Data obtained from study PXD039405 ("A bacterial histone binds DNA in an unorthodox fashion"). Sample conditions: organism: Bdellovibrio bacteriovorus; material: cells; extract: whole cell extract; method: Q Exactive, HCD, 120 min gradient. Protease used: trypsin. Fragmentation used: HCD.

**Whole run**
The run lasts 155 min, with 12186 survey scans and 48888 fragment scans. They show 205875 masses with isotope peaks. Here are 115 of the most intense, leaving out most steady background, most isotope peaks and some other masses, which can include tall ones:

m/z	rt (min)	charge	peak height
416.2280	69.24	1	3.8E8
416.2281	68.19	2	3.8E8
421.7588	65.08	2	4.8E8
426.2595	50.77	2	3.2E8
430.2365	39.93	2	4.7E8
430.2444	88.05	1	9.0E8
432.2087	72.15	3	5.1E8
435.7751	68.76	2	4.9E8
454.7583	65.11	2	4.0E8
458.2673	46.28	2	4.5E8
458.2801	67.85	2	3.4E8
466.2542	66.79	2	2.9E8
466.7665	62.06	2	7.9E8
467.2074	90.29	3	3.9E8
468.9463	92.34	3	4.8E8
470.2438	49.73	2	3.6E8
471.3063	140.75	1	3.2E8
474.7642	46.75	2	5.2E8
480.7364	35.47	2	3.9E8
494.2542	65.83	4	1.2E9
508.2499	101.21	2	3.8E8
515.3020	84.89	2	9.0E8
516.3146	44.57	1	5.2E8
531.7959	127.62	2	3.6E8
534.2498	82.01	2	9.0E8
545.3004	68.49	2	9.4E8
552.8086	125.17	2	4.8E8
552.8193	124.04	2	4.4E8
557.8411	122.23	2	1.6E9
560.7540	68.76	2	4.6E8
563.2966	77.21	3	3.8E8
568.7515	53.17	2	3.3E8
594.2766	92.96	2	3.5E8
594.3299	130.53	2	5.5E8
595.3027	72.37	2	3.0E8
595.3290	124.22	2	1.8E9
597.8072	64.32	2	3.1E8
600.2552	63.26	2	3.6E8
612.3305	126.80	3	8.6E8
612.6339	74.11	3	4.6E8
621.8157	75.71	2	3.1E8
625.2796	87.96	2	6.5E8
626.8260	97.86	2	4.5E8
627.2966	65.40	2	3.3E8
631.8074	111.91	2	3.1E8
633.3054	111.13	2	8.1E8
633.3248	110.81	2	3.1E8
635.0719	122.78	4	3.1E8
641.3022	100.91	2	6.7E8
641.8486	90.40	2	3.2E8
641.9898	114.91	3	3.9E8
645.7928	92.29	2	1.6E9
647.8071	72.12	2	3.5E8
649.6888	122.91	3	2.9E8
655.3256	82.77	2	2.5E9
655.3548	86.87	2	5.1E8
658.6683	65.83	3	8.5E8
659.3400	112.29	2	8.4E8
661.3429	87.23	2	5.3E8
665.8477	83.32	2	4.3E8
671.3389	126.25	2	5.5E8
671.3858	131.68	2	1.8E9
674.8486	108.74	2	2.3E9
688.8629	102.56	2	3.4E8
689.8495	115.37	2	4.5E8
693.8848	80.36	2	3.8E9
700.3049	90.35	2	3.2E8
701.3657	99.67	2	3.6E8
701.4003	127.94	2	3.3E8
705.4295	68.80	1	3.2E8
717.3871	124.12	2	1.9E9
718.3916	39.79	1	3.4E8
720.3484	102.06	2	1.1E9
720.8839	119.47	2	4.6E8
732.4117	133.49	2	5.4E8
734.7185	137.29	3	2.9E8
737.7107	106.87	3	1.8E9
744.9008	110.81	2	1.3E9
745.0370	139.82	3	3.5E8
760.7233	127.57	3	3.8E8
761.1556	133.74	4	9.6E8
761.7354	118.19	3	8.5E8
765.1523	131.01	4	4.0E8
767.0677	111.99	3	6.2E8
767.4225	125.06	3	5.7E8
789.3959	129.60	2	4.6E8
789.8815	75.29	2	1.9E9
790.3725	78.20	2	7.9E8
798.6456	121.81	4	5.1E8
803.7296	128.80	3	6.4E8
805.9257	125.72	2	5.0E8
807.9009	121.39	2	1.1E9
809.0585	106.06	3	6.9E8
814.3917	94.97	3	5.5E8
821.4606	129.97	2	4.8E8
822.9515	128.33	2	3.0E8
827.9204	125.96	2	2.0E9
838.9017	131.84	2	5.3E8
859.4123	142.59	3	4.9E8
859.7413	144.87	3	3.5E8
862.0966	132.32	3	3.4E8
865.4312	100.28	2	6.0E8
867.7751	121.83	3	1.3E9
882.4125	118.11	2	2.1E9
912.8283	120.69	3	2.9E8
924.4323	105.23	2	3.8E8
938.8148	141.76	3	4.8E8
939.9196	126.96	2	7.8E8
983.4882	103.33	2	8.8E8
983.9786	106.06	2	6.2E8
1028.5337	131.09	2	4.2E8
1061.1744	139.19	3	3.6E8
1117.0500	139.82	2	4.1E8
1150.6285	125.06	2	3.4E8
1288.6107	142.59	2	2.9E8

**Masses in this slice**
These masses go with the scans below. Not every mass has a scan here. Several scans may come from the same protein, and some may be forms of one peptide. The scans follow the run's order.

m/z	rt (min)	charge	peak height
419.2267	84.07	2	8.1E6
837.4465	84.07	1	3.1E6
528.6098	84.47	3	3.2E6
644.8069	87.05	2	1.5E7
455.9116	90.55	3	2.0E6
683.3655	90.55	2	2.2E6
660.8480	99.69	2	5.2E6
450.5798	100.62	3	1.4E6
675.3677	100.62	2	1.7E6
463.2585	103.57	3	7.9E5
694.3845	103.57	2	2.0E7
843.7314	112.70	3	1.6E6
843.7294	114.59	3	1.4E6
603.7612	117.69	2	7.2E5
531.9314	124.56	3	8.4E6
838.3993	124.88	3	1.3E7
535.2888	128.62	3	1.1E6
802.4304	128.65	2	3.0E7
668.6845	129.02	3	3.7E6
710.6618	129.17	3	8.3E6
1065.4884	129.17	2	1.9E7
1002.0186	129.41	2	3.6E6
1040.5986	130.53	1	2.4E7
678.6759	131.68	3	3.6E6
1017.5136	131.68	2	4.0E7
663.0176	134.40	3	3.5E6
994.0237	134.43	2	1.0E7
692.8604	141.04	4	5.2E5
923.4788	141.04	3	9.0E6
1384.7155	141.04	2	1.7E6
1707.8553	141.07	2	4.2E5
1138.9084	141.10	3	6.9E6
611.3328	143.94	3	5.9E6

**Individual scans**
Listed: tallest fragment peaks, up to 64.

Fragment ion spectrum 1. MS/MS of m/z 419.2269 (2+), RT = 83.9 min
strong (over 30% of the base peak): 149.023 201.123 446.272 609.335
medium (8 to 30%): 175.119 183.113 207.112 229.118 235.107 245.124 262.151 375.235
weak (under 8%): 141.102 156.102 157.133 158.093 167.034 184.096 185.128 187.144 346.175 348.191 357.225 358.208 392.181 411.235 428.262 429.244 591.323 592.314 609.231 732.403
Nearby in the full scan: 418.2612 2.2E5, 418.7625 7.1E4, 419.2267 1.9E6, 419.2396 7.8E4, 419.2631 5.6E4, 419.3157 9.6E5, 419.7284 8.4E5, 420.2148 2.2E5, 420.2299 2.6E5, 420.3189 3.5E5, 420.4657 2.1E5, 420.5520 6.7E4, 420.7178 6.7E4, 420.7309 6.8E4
Marked peaks: {"175.119": "y1+", "262.151": "y2+", "375.235": "y3+", "446.272": "y4+", "609.335": "y5+", "229.118": "b2+", "392.181": "b3+", "158.093": "y1-NH3+", "245.124": "y2-NH3+", "357.225": "y3-H2O+", "358.208": "y3-NH3+", "428.262": "y4-H2O+", "429.244": "y4-NH3+", "591.323": "y5-H2O+", "592.314": "y5-NH3+", "201.123": "a2+", "157.133": "int(AL-CO)", "185.128": "int(AL)", "207.112": "int(YA-CO)", "235.107": "int(YA)", "348.191": "int(LYA)"}
Interpretation: DLYALSR
Est. probability: 99%

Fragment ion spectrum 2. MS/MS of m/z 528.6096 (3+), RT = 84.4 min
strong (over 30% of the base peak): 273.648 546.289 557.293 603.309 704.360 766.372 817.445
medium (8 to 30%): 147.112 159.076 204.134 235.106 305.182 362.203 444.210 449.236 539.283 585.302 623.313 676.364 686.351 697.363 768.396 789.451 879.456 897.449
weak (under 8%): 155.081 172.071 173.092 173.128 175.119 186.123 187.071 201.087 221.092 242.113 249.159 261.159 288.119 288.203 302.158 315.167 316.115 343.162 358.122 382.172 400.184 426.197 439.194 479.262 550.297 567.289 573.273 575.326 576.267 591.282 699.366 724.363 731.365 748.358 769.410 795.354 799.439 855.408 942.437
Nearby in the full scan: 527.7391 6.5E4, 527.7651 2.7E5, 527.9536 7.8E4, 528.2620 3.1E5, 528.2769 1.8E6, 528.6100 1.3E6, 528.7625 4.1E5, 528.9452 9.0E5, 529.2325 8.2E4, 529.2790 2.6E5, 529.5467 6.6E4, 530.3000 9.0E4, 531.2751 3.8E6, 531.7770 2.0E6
Marked peaks: no ion series assigned
Interpretation: not identified
Seems to contain ions of: SAEAFANAFK, charge 2, m/z 528.26; its peaks: y1+ 147.112, b2+ 159.076, b3+ 288.119, y4+ 479.262, y5+ 550.297, y6+ 697.363, y8+ 897.449

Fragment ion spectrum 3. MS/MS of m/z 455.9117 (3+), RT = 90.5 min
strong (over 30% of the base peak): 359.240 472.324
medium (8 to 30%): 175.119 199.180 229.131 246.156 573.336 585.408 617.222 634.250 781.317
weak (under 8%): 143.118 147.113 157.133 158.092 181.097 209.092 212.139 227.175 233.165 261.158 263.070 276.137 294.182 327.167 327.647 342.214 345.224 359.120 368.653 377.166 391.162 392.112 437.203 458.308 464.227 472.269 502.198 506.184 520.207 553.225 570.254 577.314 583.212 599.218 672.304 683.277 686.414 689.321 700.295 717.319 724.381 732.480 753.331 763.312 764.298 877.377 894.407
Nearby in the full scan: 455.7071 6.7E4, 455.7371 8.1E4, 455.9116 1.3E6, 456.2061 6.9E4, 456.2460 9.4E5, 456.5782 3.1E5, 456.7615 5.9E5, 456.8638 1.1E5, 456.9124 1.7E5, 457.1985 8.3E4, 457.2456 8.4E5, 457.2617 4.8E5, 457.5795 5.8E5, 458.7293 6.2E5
Marked peaks: {"175.119": "y1+", "246.156": "y2+", "359.240": "y3+", "472.324": "y4+", "585.408": "y5+", "732.480": "y6+", "276.137": "b2+", "391.162": "b3+", "520.207": "b4+", "634.250": "b5+", "781.317": "b6+", "894.407": "b7+", "158.092": "y1-NH3+", "229.131": "y2-NH3+", "342.214": "y3-NH3+", "212.139": "b2-CH4SO+", "327.167": "b3-CH4SO+", "502.198": "b4-H2O+", "570.254": "b5-CH4SO+", "617.222": "b5-NH3+", "717.319": "b6-CH4SO+", "763.312": "b6-H2O+", "764.298": "b6-NH3+", "877.377": "b7-NH3+", "199.180": "int(LL-CO)", "227.175": "int(LL)", "233.165": "int(FL-CO)", "261.158": "int(FL)", "263.070": "int(M(ox)D)", "359.120": "int(DEN)", "392.112": "int(M(ox)DE)"}
Interpretation: KM(ox)DENFLLIAR
Est. probability: 99%

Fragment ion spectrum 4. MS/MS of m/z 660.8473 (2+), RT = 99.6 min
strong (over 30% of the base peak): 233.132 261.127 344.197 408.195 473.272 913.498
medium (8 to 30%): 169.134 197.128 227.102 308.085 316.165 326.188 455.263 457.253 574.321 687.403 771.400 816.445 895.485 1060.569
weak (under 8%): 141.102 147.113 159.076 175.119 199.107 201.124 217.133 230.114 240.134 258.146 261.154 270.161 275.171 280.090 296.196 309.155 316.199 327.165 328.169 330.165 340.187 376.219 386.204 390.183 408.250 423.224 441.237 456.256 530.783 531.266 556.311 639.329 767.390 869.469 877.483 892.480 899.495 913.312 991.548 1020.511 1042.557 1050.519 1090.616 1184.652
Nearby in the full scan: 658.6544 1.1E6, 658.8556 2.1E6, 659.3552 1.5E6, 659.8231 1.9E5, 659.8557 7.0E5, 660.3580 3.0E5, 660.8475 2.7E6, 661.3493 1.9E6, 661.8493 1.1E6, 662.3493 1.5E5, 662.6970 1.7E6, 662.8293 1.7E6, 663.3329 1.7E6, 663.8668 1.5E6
Marked peaks: {"147.113": "y1+", "275.171": "y2+", "376.219": "y3+", "473.272": "y4+", "574.321": "y5+", "687.403": "y6+", "816.445": "y7+", "913.498": "y8+", "457.253": "y8++", "1060.569": "y9+", "530.783": "y9++", "261.127": "b2+", "408.195": "b3+", "258.146": "y2-NH3+", "455.263": "y4-H2O+", "556.311": "y5-H2O+", "895.485": "y8-H2O+", "1042.557": "y9-H2O+", "197.128": "b2-CH4SO+", "344.197": "b3-CH4SO+", "390.183": "b3-H2O+", "233.132": "a2+", "199.107": "int(TP)", "227.102": "int(PE)", "230.114": "int(TQ)", "309.155": "int(PTQ-H2O)", "327.165": "int(PTQ)", "340.187": "int(PEI)", "441.237": "int(PEIT)"}
Interpretation: M(ox)LFPEITPTQK
Est. probability: 99%

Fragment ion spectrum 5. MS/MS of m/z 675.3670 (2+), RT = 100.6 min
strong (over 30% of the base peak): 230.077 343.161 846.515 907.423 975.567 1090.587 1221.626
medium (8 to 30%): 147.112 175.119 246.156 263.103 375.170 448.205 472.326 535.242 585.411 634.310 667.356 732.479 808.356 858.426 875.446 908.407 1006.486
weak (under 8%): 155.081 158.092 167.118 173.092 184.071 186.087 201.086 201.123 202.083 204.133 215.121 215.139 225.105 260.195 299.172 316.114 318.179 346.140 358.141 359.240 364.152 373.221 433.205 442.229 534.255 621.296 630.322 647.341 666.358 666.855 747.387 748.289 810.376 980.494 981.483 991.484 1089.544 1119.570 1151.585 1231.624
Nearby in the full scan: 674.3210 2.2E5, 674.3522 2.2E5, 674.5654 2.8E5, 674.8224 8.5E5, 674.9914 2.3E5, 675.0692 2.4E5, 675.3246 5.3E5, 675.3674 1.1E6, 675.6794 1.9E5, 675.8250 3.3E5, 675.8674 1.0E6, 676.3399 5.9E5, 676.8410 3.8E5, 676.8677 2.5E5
Against scan 3, this peptide measures about 15.99 Da lighter. The peaks in common include scan 3's y1+, y2+, y3+, y4+, y5+ and y6+. Shifted by that mass: that scan's b3+ to 375.170.
Marked peaks: {"175.119": "y1+", "246.156": "y2+", "359.240": "y3+", "472.326": "y4+", "585.411": "y5+", "732.479": "y6+", "846.515": "y7+", "975.567": "y8+", "1090.587": "y9+", "1221.626": "y10+", "375.170": "b3+", "991.484": "b8+", "158.092": "y1-NH3+", "358.141": "b3-NH3+", "748.289": "b6-NH3+", "666.358": "precursor-H2O++", "666.855": "precursor-NH3++"}
Interpretation: KMDENFLLIAR
Est. probability: 99%

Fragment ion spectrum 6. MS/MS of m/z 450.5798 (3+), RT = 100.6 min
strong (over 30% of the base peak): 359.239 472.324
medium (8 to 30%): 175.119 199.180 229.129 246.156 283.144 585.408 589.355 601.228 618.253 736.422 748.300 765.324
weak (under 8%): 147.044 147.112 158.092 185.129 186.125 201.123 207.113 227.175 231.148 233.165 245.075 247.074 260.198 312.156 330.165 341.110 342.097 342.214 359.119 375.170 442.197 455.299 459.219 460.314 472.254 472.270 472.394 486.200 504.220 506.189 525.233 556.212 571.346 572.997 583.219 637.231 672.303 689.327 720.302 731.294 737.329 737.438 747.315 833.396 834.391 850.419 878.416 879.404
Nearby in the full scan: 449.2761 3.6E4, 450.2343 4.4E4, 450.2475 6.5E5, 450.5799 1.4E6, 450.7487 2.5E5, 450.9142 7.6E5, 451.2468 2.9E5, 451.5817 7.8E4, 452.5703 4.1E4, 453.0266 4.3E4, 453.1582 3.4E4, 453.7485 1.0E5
The same neutral mass as scan 5, in a different charge state and at about the same time. Shared peaks include scan 5's b3+, y1+, y2+, y3+, y4+ and y5+.
Marked peaks: {"175.119": "y1+", "246.156": "y2+", "359.239": "y3+", "472.324": "y4+", "585.408": "y5+", "375.170": "b3+", "618.253": "b5+", "765.324": "b6+", "878.416": "b7+", "158.092": "y1-NH3+", "229.129": "y2-NH3+", "342.214": "y3-NH3+", "455.299": "y4-NH3+", "486.200": "b4-H2O+", "601.228": "b5-NH3+", "747.315": "b6-H2O+", "748.300": "b6-NH3+", "737.329": "a6+", "185.129": "int(IA)", "199.180": "int(LL-CO)", "227.175": "int(LL)", "245.075": "int(DE)", "247.074": "int(MD)", "341.110": "int(DEN-H2O)", "359.119": "int(DEN)", "506.189": "int(DENF)"}
Interpretation: KMDENFLLIAR
Est. probability: 99%

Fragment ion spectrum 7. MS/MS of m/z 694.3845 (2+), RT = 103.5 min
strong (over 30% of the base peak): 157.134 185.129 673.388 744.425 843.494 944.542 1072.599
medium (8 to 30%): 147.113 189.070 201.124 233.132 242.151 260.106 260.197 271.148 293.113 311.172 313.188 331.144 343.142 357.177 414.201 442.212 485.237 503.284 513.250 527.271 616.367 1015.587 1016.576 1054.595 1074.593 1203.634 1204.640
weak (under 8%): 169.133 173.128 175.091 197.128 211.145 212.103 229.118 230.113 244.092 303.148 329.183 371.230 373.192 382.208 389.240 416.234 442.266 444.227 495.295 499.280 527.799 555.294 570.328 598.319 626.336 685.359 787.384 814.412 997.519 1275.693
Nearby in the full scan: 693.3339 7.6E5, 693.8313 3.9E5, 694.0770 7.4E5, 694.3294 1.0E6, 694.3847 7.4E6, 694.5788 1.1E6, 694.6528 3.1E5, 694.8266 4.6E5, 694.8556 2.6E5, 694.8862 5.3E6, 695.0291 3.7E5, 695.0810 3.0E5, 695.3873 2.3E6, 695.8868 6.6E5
Marked peaks: {"147.113": "y1+", "260.197": "y2+", "389.240": "y3+", "503.284": "y4+", "616.367": "y5+", "673.388": "y6+", "744.425": "y7+", "843.494": "y8+", "944.542": "y9+", "1015.587": "y10+", "1072.599": "y11+", "1203.634": "y12+", "185.129": "b2+", "373.192": "b4+", "444.227": "b5+", "371.230": "y3-H2O+", "1054.595": "y11-H2O+", "527.799": "y11-H2O++", "626.336": "b7-H2O+", "157.134": "a2+", "416.234": "a5+", "173.128": "int(TV-CO)", "189.070": "int(MG)", "201.124": "int(TV)", "212.103": "int(GAT-H2O)", "230.113": "int(GAT)", "242.151": "int(AGL)", "244.092": "int(NE)", "260.106": "int(AMG)", "329.183": "int(GATV)", "331.144": "int(AMGA)", "357.177": "int(LNE)", "414.201": "int(GLNE)", "1204.640": "y12+ M+1"}
Interpretation: LAMGATVAGLNEIK
Est. probability: 99%

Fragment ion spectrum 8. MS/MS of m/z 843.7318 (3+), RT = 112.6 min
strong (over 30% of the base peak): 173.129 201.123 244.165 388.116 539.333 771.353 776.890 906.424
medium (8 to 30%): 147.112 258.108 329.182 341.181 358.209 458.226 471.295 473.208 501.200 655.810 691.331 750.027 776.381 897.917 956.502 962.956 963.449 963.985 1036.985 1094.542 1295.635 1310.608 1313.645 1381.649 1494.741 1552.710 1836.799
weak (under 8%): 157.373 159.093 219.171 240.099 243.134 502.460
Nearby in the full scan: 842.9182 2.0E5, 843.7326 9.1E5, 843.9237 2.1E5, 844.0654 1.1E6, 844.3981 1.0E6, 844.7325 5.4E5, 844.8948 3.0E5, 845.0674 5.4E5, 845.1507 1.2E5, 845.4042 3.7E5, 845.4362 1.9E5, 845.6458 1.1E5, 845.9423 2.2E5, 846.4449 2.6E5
Marked peaks: {"147.112": "y1+", "244.165": "y2+", "358.209": "y3+", "471.295": "y4+", "956.502": "y8+", "1310.608": "y11+", "655.810": "y11++", "1381.649": "y12+", "691.331": "y12++", "1494.741": "y13+", "776.381": "y14++", "906.424": "y16++", "962.956": "y17++", "201.123": "b2+", "329.182": "b3+", "458.226": "b4+", "341.181": "y3-NH3+", "897.917": "y16-NH3++", "173.129": "a2+", "240.099": "int(QE-H2O)", "243.134": "int(IE)", "258.108": "int(QE)", "963.449": "y17++ M+1"}
Interpretation: TVQEM(ox)IEMGLAGC(cam)HIEDQINPK
Est. probability: 98%

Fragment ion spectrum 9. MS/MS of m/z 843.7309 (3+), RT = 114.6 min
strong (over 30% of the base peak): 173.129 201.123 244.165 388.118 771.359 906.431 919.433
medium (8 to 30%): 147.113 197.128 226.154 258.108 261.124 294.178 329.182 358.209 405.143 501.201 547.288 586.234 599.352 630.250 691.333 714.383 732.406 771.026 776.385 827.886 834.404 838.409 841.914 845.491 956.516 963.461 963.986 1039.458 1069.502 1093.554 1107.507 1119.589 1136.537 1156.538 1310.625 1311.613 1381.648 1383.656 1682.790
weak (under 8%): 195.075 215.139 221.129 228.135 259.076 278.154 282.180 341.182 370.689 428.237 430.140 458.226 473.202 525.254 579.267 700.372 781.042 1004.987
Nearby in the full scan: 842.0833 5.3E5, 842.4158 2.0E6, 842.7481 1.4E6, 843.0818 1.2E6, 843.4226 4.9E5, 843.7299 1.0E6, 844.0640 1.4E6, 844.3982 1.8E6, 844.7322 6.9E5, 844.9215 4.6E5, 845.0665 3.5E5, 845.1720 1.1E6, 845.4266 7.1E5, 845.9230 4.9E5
The same precursor as scan 8, but 2 min later. Shared peaks include that scan's y2+, y3+, y8+, y11+, y12+, y12++, y14++ and y16++.
Marked peaks: {"147.113": "y1+", "244.165": "y2+", "358.209": "y3+", "599.352": "y5+", "714.383": "y6+", "956.516": "y8+", "1093.554": "y9+", "547.288": "y9++", "1310.625": "y11+", "1381.648": "y12+", "691.333": "y12++", "776.385": "y14++", "1682.790": "y15+", "841.914": "y15++", "906.431": "y16++", "201.123": "b2+", "329.182": "b3+", "458.226": "b4+", "226.154": "y2-H2O+", "341.182": "y3-NH3+", "1156.538": "y20-NH3++", "173.129": "a2+", "228.135": "int(VQ)", "258.108": "int(QE)", "405.143": "int(QEM(ox))"}
Interpretation: TVQEM(ox)IEMGLAGC(cam)HIEDQINPK
Est. probability: 98%

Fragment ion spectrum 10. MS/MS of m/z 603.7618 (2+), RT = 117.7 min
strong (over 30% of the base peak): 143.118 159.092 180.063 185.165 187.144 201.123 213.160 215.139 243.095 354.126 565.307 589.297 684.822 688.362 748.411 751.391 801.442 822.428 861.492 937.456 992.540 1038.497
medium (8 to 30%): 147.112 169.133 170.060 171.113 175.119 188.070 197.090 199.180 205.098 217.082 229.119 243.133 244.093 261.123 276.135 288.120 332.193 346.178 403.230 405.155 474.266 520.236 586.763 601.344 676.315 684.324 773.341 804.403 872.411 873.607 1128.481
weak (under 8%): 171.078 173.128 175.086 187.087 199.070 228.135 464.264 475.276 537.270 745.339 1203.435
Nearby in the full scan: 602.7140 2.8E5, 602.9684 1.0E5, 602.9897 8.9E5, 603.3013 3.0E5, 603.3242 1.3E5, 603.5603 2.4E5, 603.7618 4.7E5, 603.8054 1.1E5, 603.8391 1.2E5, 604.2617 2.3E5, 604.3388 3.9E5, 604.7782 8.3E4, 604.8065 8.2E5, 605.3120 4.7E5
Marked peaks: no ion series assigned
Interpretation: none found

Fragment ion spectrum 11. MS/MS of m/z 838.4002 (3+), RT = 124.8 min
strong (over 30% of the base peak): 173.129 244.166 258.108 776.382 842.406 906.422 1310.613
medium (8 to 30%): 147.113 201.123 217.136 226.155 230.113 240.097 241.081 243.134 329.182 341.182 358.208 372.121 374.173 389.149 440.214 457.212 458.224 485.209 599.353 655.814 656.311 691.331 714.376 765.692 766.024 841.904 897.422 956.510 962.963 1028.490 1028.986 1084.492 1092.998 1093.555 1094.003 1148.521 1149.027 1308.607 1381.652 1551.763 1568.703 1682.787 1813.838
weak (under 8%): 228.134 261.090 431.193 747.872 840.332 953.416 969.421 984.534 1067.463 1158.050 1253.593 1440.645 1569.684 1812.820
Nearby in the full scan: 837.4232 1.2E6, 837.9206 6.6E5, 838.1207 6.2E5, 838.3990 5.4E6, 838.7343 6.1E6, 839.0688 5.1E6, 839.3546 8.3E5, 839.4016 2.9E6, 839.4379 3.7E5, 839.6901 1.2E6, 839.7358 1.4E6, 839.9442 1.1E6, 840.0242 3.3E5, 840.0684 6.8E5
Compared with scan 9, this peptide measures about 15.99 Da lighter. Recurring here: that scan's y9+, y11+, y12+, y12++, y14++, y15+, y15++ and y16++.
Marked peaks: {"147.113": "y1+", "244.166": "y2+", "358.208": "y3+", "599.353": "y5+", "714.376": "y6+", "956.510": "y8+", "1093.555": "y9+", "1253.593": "y10+", "1310.613": "y11+", "655.814": "y11++", "1381.652": "y12+", "691.331": "y12++", "747.872": "y13++", "1551.763": "y14+", "776.382": "y14++", "1682.787": "y15+", "841.904": "y15++", "906.422": "y16++", "962.963": "y17++", "1028.490": "y18++", "1092.998": "y19++", "201.123": "b2+", "329.182": "b3+", "458.224": "b4+", "226.155": "y2-H2O+", "341.182": "y3-NH3+", "897.422": "y16-H2O++", "1084.492": "y19-NH3++", "1148.521": "y20-NH3++", "440.214": "b4-H2O+", "173.129": "a2+", "228.134": "int(VQ)", "230.113": "int(QE-CO)", "240.097": "int(QE-H2O)", "243.134": "int(IE)", "258.108": "int(QE)", "261.090": "int(EM)", "374.173": "int(EMI)", "389.149": "int(QEM)", "431.193": "int(IEMG)", "656.311": "y11++ M+1", "842.406": "y15++ M+1", "1028.986": "y18++ M+1", "1149.027": "y20-NH3++ M+1"}
Interpretation: TVQEMIEMGLAGC(cam)HIEDQINPK
Est. probability: 99%

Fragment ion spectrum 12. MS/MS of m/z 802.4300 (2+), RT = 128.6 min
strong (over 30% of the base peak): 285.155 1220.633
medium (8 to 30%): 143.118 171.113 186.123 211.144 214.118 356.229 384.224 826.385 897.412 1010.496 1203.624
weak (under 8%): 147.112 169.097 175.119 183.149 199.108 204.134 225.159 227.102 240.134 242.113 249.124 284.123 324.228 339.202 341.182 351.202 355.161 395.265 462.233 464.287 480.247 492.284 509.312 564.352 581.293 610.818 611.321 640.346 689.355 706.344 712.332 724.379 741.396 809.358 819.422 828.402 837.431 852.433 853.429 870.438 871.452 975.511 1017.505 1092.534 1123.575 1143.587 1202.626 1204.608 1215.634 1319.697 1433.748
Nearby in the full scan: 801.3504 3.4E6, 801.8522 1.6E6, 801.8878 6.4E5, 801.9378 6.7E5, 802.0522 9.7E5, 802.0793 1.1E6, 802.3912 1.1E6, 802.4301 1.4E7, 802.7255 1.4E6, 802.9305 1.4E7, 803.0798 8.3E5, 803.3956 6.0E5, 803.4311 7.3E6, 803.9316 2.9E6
Marked peaks: {"147.112": "y1+", "204.134": "y2+", "351.202": "y3+", "480.247": "y4+", "581.293": "y5+", "712.332": "y6+", "897.412": "y8+", "1010.496": "y9+", "1123.575": "y10+", "1220.633": "y11+", "610.818": "y11++", "1319.697": "y12+", "1433.748": "y13+", "171.113": "b2+", "285.155": "b3+", "384.224": "b4+", "186.123": "y2-H2O+", "462.233": "y4-H2O+", "1202.626": "y11-H2O+", "143.118": "a2+", "356.229": "a4+", "183.149": "int(PL-CO)", "211.144": "int(PL)", "214.118": "int(VN)", "324.228": "int(PLL)", "395.265": "int(PLLA)", "640.346": "int(PLLANM)", "611.321": "y11++ M+1"}
Interpretation: AVNVPLLANMTEFGK
Est. probability: 99%

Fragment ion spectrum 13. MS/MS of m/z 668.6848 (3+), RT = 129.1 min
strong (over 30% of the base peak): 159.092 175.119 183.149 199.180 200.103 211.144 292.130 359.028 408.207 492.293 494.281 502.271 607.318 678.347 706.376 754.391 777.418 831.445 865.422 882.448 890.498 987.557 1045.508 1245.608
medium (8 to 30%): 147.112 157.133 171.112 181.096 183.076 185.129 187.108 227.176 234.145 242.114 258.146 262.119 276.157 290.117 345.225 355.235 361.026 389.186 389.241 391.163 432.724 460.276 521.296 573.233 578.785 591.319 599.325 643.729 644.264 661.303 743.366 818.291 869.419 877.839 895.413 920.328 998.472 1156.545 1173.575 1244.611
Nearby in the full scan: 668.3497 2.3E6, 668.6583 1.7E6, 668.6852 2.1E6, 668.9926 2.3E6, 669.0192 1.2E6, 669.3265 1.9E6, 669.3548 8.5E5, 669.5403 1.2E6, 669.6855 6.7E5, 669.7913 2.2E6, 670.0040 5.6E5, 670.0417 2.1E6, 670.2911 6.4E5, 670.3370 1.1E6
Marked peaks: {"147.112": "y1+", "276.157": "y2+", "389.241": "y3+", "460.276": "y4+", "591.319": "y5+", "678.347": "y6+", "777.418": "y7+", "890.498": "y8+", "987.557": "y9+", "494.281": "y9++", "227.176": "b2+", "355.235": "b3+", "502.271": "b4+", "599.325": "b5+", "743.366": "b7+", "258.146": "y2-H2O+", "998.472": "b9-H2O+", "199.180": "a2+", "242.114": "int(PGS)", "290.117": "int(SMA)", "389.186": "int(LQM(ox))", "159.092": "imm W"}
Interpretation: LLQM(ox)PGSWSPLVSMAIEK isolated at M+1
Est. probability: 99%

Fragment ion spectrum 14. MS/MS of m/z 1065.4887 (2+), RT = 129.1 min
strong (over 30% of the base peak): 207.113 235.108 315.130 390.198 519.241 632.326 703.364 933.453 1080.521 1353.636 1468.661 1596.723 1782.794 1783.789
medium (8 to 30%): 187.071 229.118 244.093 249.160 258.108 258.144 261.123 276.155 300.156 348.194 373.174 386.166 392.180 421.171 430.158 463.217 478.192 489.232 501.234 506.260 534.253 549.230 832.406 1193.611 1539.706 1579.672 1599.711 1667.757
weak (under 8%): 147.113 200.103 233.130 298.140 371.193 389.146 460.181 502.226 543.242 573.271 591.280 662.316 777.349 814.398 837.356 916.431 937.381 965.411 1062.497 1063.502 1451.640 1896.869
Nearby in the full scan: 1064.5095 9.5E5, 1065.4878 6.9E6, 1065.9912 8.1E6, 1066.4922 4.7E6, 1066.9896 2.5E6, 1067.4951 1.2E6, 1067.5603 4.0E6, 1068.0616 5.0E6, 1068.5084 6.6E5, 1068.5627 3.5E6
Marked peaks: {"147.113": "y1+", "276.155": "y2+", "390.198": "y3+", "519.241": "y4+", "632.326": "y5+", "703.364": "y6+", "832.406": "y7+", "933.453": "y8+", "1080.521": "y9+", "1193.611": "y10+", "1353.636": "y11+", "1468.661": "y12+", "1539.706": "y13+", "1596.723": "y14+", "1667.757": "y15+", "1782.794": "y16+", "235.108": "b2+", "348.194": "b3+", "463.217": "b4+", "534.253": "b5+", "591.280": "b6+", "662.316": "b7+", "777.349": "b8+", "937.381": "b9+", "258.144": "y2-H2O+", "373.174": "y3-NH3+", "501.234": "y4-H2O+", "814.398": "y7-H2O+", "916.431": "y8-NH3+", "1063.502": "y9-NH3+", "1451.640": "y12-NH3+", "573.271": "b6-H2O+", "207.113": "a2+", "506.260": "a5+", "187.071": "int(DA)", "200.103": "int(AGA)", "229.118": "int(ID)", "244.093": "int(EN)", "300.156": "int(IDA)", "315.130": "int(DAGA)", "392.180": "int(YID)", "1783.789": "y16+ M+1"}
Interpretation: AYIDAGADC(cam)IFTEALENEK
Est. probability: 99%

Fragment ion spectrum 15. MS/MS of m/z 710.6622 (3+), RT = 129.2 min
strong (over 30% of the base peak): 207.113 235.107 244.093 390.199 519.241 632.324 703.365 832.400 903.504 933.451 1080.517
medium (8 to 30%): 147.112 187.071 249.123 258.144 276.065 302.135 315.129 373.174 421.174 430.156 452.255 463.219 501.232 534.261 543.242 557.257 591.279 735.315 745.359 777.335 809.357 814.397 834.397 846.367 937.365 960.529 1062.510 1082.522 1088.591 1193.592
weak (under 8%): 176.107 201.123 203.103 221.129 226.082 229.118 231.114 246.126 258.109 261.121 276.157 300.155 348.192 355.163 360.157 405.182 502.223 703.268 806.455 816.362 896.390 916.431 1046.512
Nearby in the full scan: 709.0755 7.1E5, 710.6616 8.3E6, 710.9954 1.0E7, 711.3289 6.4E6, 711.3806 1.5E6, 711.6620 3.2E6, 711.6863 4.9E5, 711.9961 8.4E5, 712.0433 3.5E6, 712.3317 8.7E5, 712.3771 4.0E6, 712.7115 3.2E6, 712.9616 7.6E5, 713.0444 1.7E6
The same neutral mass as scan 14, at another charge and at about the same time. Shared peaks include that scan's y3+, y4+, y5+, y6+, y7+, y8+, y9+ and y10+.
Marked peaks: {"147.112": "y1+", "276.157": "y2+", "390.199": "y3+", "519.241": "y4+", "632.324": "y5+", "703.365": "y6+", "832.400": "y7+", "933.451": "y8+", "1080.517": "y9+", "1193.592": "y10+", "834.397": "y15++", "235.107": "b2+", "348.192": "b3+", "463.219": "b4+", "534.261": "b5+", "591.279": "b6+", "777.335": "b8+", "937.365": "b9+", "258.144": "y2-H2O+", "373.174": "y3-NH3+", "501.232": "y4-H2O+", "502.223": "y4-NH3+", "814.397": "y7-H2O+", "916.431": "y8-NH3+", "1062.510": "y9-H2O+", "207.113": "a2+", "187.071": "int(DA)", "201.123": "int(ID-CO)", "221.129": "int(FT-CO)", "226.082": "int(EN-H2O)", "229.118": "int(ID)", "231.114": "int(FT-H2O)", "244.093": "int(EN)", "249.123": "int(FT)", "276.065": "int(DC(cam))", "300.155": "int(IDA)", "302.135": "int(TEA)", "315.129": "int(DAGA)"}
Interpretation: AYIDAGADC(cam)IFTEALENEK
Est. probability: 99%

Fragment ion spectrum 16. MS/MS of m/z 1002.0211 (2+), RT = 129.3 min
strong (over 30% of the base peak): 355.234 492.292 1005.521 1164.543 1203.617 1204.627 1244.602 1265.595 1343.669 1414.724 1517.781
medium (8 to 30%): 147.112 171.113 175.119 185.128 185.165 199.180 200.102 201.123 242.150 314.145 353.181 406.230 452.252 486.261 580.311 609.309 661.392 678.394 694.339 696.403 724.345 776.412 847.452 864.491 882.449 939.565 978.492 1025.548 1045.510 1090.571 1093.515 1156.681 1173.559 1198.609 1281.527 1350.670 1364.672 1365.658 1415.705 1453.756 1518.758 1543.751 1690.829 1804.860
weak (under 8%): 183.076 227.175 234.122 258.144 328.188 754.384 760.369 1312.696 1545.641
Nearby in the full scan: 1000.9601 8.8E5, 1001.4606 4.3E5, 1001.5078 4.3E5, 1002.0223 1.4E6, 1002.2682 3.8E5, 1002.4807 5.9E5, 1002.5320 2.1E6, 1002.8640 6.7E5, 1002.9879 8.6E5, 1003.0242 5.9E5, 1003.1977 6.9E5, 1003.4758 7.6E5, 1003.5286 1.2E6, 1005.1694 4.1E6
Marked peaks: {"147.112": "y1+", "694.339": "y6+", "1090.571": "y10+", "1517.781": "y14+", "227.175": "b2+", "355.234": "b3+", "1543.751": "b14+", "258.144": "y2-H2O+", "1453.756": "y14-CH4SO+", "199.180": "a2+"}
Interpretation: LLQMPGSWSPLVSM(ox)AIEK
Est. probability: 90%

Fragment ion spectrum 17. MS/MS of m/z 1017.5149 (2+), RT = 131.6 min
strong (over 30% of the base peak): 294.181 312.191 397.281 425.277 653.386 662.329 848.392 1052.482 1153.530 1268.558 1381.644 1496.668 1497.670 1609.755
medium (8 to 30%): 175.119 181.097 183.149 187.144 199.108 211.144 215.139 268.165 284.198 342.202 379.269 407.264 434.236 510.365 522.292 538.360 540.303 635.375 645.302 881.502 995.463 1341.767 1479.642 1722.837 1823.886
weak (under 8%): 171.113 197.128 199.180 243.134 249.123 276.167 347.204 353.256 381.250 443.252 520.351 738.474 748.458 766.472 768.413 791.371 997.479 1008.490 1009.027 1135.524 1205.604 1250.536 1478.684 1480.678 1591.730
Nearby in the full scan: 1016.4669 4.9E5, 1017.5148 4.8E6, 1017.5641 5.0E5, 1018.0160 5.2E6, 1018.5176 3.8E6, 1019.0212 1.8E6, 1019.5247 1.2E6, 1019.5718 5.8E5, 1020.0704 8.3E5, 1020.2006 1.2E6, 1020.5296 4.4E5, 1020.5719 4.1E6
Marked peaks: {"175.119": "y1+", "276.167": "y2+", "347.204": "y3+", "434.236": "y4+", "662.329": "y6+", "791.371": "y7+", "848.392": "y8+", "995.463": "y9+", "1052.482": "y10+", "1153.530": "y11+", "1268.558": "y12+", "1381.644": "y13+", "1496.668": "y14+", "1609.755": "y15+", "1722.837": "y16+", "1823.886": "y17+", "211.144": "b2+", "312.191": "b3+", "425.277": "b4+", "538.360": "b5+", "653.386": "b6+", "766.472": "b7+", "881.502": "b8+", "645.302": "y6-NH3+", "1135.524": "y11-H2O+", "1250.536": "y12-H2O+", "1479.642": "y14-NH3+", "1591.730": "y15-H2O+", "294.181": "b3-H2O+", "407.264": "b4-H2O+", "520.351": "b5-H2O+", "635.375": "b6-H2O+", "748.458": "b7-H2O+", "183.149": "a2+", "284.198": "a3+", "397.281": "a4+", "510.365": "a5+", "738.474": "a7+", "171.113": "int(PT-CO)", "181.097": "int(PT-H2O)", "187.144": "int(TI-CO)", "197.128": "int(TI-H2O)", "199.108": "int(PT)", "215.139": "int(TI)", "342.202": "int(IID)", "443.252": "int(TIID)", "540.303": "int(PTIID)", "1497.670": "y14+ M+1"}
Interpretation: LPTIIDIDTGFGEPMSATR
Est. probability: 99%

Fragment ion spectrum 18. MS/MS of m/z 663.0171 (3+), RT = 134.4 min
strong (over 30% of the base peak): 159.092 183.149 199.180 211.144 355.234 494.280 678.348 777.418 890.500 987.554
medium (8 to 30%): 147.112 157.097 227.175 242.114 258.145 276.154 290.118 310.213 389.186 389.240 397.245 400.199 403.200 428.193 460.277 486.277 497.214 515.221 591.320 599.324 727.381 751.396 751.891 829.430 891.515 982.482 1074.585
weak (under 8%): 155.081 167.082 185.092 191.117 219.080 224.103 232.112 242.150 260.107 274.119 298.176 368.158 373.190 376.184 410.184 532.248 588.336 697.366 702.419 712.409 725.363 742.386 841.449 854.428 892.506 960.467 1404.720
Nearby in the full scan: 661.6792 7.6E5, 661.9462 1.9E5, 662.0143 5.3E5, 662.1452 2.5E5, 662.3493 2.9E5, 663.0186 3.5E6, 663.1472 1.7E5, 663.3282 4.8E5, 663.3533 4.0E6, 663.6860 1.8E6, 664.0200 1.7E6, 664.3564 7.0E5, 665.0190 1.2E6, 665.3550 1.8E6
Relative to scan 16, this peptide measures about 16.00 Da lighter. Recurring here: scan 16's b2+, b3+ and y1+. Shifted by that mass: that scan's y6+ to 678.348, y10+ to 1074.585.
Marked peaks: {"147.112": "y1+", "276.154": "y2+", "389.240": "y3+", "460.277": "y4+", "591.320": "y5+", "678.348": "y6+", "777.418": "y7+", "890.500": "y8+", "987.554": "y9+", "494.280": "y9++", "1074.585": "y10+", "1404.720": "y13+", "751.396": "y14++", "227.175": "b2+", "355.234": "b3+", "486.277": "b4+", "727.381": "b7+", "258.145": "y2-H2O+", "742.386": "y14-H2O++", "982.482": "b9-H2O+", "199.180": "a2+", "155.081": "int(PG)", "157.097": "int(SP-CO)", "167.082": "int(SP-H2O)", "183.149": "int(PL-CO)", "185.092": "int(SP)", "211.144": "int(PL)", "219.080": "int(SM)", "224.103": "int(PGS-H2O)", "232.112": "int(QM-CO)", "242.114": "int(PGS)", "242.150": "int(LQ)", "260.107": "int(QM)", "274.119": "int(SW)", "290.118": "int(SMA)", "298.176": "int(SPL)", "310.213": "int(PLV)", "373.190": "int(LQM)", "389.186": "int(VSMA)", "397.245": "int(SPLV)", "403.200": "int(SMAI)", "428.193": "int(PGSW)", "515.221": "int(PGSWS)", "599.324": "int(PLVSMA)", "159.092": "imm W", "751.891": "y14++ M+1"}
Interpretation: LLQMPGSWSPLVSMAIEK
Est. probability: 99%

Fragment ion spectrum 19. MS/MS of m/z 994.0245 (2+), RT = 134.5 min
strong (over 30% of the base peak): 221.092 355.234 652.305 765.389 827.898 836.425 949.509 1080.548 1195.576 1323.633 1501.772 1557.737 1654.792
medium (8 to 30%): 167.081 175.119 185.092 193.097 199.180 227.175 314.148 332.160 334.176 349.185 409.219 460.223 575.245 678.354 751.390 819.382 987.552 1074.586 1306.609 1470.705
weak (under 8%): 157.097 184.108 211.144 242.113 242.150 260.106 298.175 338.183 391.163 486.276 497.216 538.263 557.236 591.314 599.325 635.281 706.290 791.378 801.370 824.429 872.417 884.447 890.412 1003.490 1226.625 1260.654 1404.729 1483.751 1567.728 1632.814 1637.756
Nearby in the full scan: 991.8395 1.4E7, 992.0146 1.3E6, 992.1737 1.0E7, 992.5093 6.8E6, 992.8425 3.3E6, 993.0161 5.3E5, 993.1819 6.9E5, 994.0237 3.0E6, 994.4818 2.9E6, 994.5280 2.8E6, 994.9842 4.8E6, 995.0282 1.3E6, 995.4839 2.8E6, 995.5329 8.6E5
The same neutral mass as scan 18, at another charge and at about the same time. Shared peaks include scan 18's b3+, b4+, y5+, y6+, y9+, y10+, y13+ and y14++.
Marked peaks: {"591.314": "y5+", "678.354": "y6+", "987.552": "y9+", "1074.586": "y10+", "1260.654": "y11+", "1404.729": "y13+", "1501.772": "y14+", "751.390": "y14++", "1632.814": "y15+", "227.175": "b2+", "355.234": "b3+", "486.276": "b4+", "1483.751": "y14-H2O+", "872.417": "y16-NH3++", "199.180": "a2+", "242.113": "int(PGS)", "298.175": "int(SPL)", "599.325": "int(PLVSMA)"}
Interpretation: LLQMPGSWSPLVSMAIEK
Est. probability: 99%
Another precursor seems to contribute: GYLPSFQDMLAINEAYR, charge 2, m/z 994.48; its peaks: y1+ 175.119, b2+ 221.092, b3+ 334.176, y2+ 338.183, y3+ 409.219, y4+ 538.263, y5+ 652.305, y6+ 765.389, y7+ 836.425, y8+ 949.509, y9+ 1080.548, y10+ 1195.576, y11+ 1323.633, y12+ 1470.705, y13+ 1557.737, y14+ 1654.792

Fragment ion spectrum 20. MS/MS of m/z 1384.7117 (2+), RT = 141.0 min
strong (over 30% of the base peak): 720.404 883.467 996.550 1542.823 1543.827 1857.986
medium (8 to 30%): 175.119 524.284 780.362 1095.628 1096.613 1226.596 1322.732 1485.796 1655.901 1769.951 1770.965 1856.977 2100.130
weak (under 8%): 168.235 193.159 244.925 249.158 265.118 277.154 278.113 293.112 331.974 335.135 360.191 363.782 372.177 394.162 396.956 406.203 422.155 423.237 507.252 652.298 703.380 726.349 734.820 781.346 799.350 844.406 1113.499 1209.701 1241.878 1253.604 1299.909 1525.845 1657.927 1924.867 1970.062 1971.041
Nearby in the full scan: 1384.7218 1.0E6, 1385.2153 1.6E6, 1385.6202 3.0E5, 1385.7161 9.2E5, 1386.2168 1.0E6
Marked peaks: {"175.119": "y1+", "423.237": "y3+", "524.284": "y4+", "720.404": "y6+", "883.467": "y7+", "996.550": "y8+", "1095.628": "y9+", "1322.732": "y11+", "1485.796": "y12+", "1542.823": "y13+", "1655.901": "y14+", "1769.951": "y15+", "1856.977": "y16+", "1970.062": "y17+", "277.154": "b2+", "799.350": "b6+", "1113.499": "b9+", "1226.596": "b10+", "406.203": "y3-NH3+", "507.252": "y4-NH3+", "703.380": "y6-NH3+", "360.191": "b3-H2O+", "652.298": "b5-H2O+", "781.346": "b6-H2O+", "249.158": "a2+", "265.118": "int(YT)", "278.113": "int(YN)", "293.112": "int(YE)", "335.135": "int(GYN)", "372.177": "int(EEL)", "394.162": "int(TYE)", "422.155": "int(YEE)", "1543.827": "y13+ M+1", "1770.965": "y15+ M+1", "1857.986": "y16+ M+1"}
Interpretation: LYTYEELSNLGYNIVIYPVTTFR
Est. probability: 99%

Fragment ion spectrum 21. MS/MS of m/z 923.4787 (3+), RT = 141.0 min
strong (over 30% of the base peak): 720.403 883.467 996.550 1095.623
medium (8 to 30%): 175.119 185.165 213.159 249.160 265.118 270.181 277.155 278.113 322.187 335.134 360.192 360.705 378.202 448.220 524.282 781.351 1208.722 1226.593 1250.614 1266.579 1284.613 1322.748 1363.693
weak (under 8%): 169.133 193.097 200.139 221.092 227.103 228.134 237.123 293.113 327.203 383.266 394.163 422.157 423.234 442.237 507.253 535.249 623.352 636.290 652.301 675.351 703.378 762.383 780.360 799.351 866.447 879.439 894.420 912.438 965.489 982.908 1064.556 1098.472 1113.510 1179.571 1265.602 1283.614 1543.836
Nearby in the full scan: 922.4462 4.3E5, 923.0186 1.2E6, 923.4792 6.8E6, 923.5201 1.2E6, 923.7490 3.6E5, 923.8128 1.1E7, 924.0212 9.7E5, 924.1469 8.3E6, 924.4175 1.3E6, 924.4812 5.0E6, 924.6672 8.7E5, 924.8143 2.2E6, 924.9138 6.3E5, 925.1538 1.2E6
The same neutral mass as scan 20, in a different charge state and at about the same time. Recurring here: scan 20's y1+, y3+, y4+, y6+, y7+, y8+, y9+ and y11+.
Marked peaks: {"175.119": "y1+", "322.187": "y2+", "423.234": "y3+", "524.282": "y4+", "623.352": "y5+", "720.403": "y6+", "360.705": "y6++", "883.467": "y7+", "442.237": "y7++", "996.550": "y8+", "1095.623": "y9+", "1322.748": "y11+", "277.155": "b2+", "378.202": "b3+", "799.351": "b6+", "912.438": "b7+", "1113.510": "b9+", "1226.593": "b10+", "1283.614": "b11+", "507.253": "y4-NH3+", "703.378": "y6-NH3+", "866.447": "y7-NH3+", "360.192": "b3-H2O+", "652.301": "b5-H2O+", "894.420": "b7-H2O+", "1265.602": "b11-H2O+", "1266.579": "b11-NH3+", "249.160": "a2+", "185.165": "int(IV-CO)", "193.097": "int(GY-CO)", "200.139": "int(NL-CO)", "213.159": "int(IV)", "221.092": "int(GY)", "228.134": "int(NL)", "237.123": "int(YT-CO)", "265.118": "int(YT)", "278.113": "int(YN)", "293.113": "int(YE)", "327.203": "int(NIV)", "335.134": "int(GYN)", "394.163": "int(TYE)", "422.157": "int(YEE)", "448.220": "int(NLGY)", "1284.613": "b11+ M+1"}
Interpretation: LYTYEELSNLGYNIVIYPVTTFR
Est. probability: 99%

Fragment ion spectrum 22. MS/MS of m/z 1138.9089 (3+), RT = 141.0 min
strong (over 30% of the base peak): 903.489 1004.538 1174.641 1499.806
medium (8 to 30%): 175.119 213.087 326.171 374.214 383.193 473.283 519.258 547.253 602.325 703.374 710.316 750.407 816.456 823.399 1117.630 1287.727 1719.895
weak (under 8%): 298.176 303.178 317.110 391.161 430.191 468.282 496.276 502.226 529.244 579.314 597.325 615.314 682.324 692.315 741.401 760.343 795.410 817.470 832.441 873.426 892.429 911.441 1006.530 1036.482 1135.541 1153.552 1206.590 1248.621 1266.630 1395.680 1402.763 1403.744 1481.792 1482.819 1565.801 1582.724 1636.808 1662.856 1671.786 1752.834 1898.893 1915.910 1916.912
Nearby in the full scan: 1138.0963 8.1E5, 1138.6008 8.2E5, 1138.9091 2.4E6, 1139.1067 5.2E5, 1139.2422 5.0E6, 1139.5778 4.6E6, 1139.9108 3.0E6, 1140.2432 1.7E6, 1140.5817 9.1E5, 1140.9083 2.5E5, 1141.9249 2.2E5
Marked peaks: {"175.119": "y1+", "303.178": "y2+", "374.214": "y3+", "473.283": "y4+", "602.325": "y5+", "703.374": "y6+", "816.456": "y7+", "903.489": "y8+", "1004.538": "y9+", "1117.630": "y10+", "1174.641": "y11+", "1287.727": "y12+", "1402.763": "y13+", "1499.806": "y14+", "750.407": "y14++", "1662.856": "y15+", "1719.895": "y16+", "391.161": "b4+", "547.253": "b6+", "710.316": "b7+", "823.399": "b8+", "1153.552": "b12+", "1266.630": "b13+", "1752.834": "b18+", "1915.910": "b19+", "579.314": "y11-NH3++", "1481.792": "y14-H2O+", "741.401": "y14-H2O++", "529.244": "b6-H2O+", "1036.482": "b11-H2O+", "1135.541": "b12-H2O+", "1248.621": "b13-H2O+", "1898.893": "b19-NH3+", "519.258": "a6+", "682.324": "a7+", "213.087": "int(PD)", "317.110": "int(SND)", "326.171": "int(PDI)", "383.193": "int(PDIG)", "430.191": "int(LSND)", "496.276": "int(PDIGL)", "597.325": "int(PDIGLT)", "1916.912": "b19+ M+1"}
Interpretation: AGFDGVYISGSVLSNDLGYPDIGLTSLTEVAQR
Est. probability: 99%

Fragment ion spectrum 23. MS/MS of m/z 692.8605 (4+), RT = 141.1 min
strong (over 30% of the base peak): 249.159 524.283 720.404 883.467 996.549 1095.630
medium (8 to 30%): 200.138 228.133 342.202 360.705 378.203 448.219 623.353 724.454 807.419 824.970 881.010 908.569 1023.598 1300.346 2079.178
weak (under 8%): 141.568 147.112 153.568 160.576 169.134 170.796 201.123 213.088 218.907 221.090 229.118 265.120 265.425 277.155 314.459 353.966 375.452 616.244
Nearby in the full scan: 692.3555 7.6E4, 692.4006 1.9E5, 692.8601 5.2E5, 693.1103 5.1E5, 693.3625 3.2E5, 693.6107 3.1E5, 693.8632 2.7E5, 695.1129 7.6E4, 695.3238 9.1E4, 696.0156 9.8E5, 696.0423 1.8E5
The same neutral mass as scan 21, in a different charge state and at about the same time. Recurring here: scan 21's b3+, y4+, y5+, y6+, y6++, y7+, y8+ and y9+.
Marked peaks: {"524.283": "y4+", "623.353": "y5+", "720.404": "y6+", "360.705": "y6++", "883.467": "y7+", "996.549": "y8+", "1095.630": "y9+", "277.155": "b2+", "378.203": "b3+", "249.159": "a2+", "200.138": "int(NL-CO)", "201.123": "int(LS)", "221.090": "int(GY)", "228.133": "int(NL)", "265.120": "int(YT)", "448.219": "int(NLGY)"}
Interpretation: LYTYEELSNLGYNIVIYPVTTFR
Est. probability: 90%

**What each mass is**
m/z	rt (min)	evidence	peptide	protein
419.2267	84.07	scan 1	DLYALSR	Methylisocitrate lyase (Q6MKA5)
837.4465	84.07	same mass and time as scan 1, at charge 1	DLYALSR	Methylisocitrate lyase (Q6MKA5)
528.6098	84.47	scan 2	unassigned	-
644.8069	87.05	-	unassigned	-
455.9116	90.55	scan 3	KM(ox)DENFLLIAR	Methylisocitrate lyase (Q6MKA5)
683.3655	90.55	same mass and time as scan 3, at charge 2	KM(ox)DENFLLIAR	Methylisocitrate lyase (Q6MKA5)
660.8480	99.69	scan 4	M(ox)LFPEITPTQK	Methylisocitrate lyase (Q6MKA5)
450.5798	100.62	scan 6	KMDENFLLIAR	Methylisocitrate lyase (Q6MKA5)
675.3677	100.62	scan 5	KMDENFLLIAR	Methylisocitrate lyase (Q6MKA5)
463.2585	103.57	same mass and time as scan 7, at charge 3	LAMGATVAGLNEIK	Methylisocitrate lyase (Q6MKA5)
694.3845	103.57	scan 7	LAMGATVAGLNEIK	Methylisocitrate lyase (Q6MKA5)
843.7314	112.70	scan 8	TVQEM(ox)IEMGLAGC(cam)HIEDQINPK	Methylisocitrate lyase (Q6MKA5)
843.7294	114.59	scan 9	TVQEM(ox)IEMGLAGC(cam)HIEDQINPK	Methylisocitrate lyase (Q6MKA5)
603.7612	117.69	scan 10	unassigned	-
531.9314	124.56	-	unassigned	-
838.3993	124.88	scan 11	TVQEMIEMGLAGC(cam)HIEDQINPK	Methylisocitrate lyase (Q6MKA5)
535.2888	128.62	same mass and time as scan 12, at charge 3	AVNVPLLANMTEFGK	Methylisocitrate lyase (Q6MKA5)
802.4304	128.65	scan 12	AVNVPLLANMTEFGK	Methylisocitrate lyase (Q6MKA5)
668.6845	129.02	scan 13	LLQM(ox)PGSWSPLVSMAIEK isolated at M+1	Methylisocitrate lyase (Q6MKA5)
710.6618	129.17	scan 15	AYIDAGADC(cam)IFTEALENEK	Methylisocitrate lyase (Q6MKA5)
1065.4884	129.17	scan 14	AYIDAGADC(cam)IFTEALENEK	Methylisocitrate lyase (Q6MKA5)
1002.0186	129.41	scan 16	LLQMPGSWSPLVSM(ox)AIEK	Methylisocitrate lyase (Q6MKA5)
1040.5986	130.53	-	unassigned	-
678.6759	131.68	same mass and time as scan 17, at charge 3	LPTIIDIDTGFGEPMSATR	Methylisocitrate lyase (Q6MKA5)
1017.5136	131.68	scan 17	LPTIIDIDTGFGEPMSATR	Methylisocitrate lyase (Q6MKA5)
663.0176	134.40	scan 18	LLQMPGSWSPLVSMAIEK	Methylisocitrate lyase (Q6MKA5)
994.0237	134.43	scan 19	LLQMPGSWSPLVSMAIEK	Methylisocitrate lyase (Q6MKA5)
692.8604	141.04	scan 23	LYTYEELSNLGYNIVIYPVTTFR	Methylisocitrate lyase (Q6MKA5)
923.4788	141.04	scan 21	LYTYEELSNLGYNIVIYPVTTFR	Methylisocitrate lyase (Q6MKA5)
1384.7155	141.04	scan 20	LYTYEELSNLGYNIVIYPVTTFR	Methylisocitrate lyase (Q6MKA5)
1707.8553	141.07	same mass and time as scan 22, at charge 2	AGFDGVYISGSVLSNDLGYPDIGLTSLTEVAQR	Methylisocitrate lyase (Q6MKA5)
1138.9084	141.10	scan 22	AGFDGVYISGSVLSNDLGYPDIGLTSLTEVAQR	Methylisocitrate lyase (Q6MKA5)
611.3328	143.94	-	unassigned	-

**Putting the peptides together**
- Scans 1, 3, 4, 5, 6, 7, 8, 9, 11, 12, 13, 14, 15, 16, 17, 18, 19, 20, 21, 22 and 23: 11 peptides of Methylisocitrate lyase (Bd2502, Q6MKA5). These scans cover residues 1-11, 24-74, 84-124, 152-162, 180-198, 206-220, 223-259 and 276-282 of its 299 residues.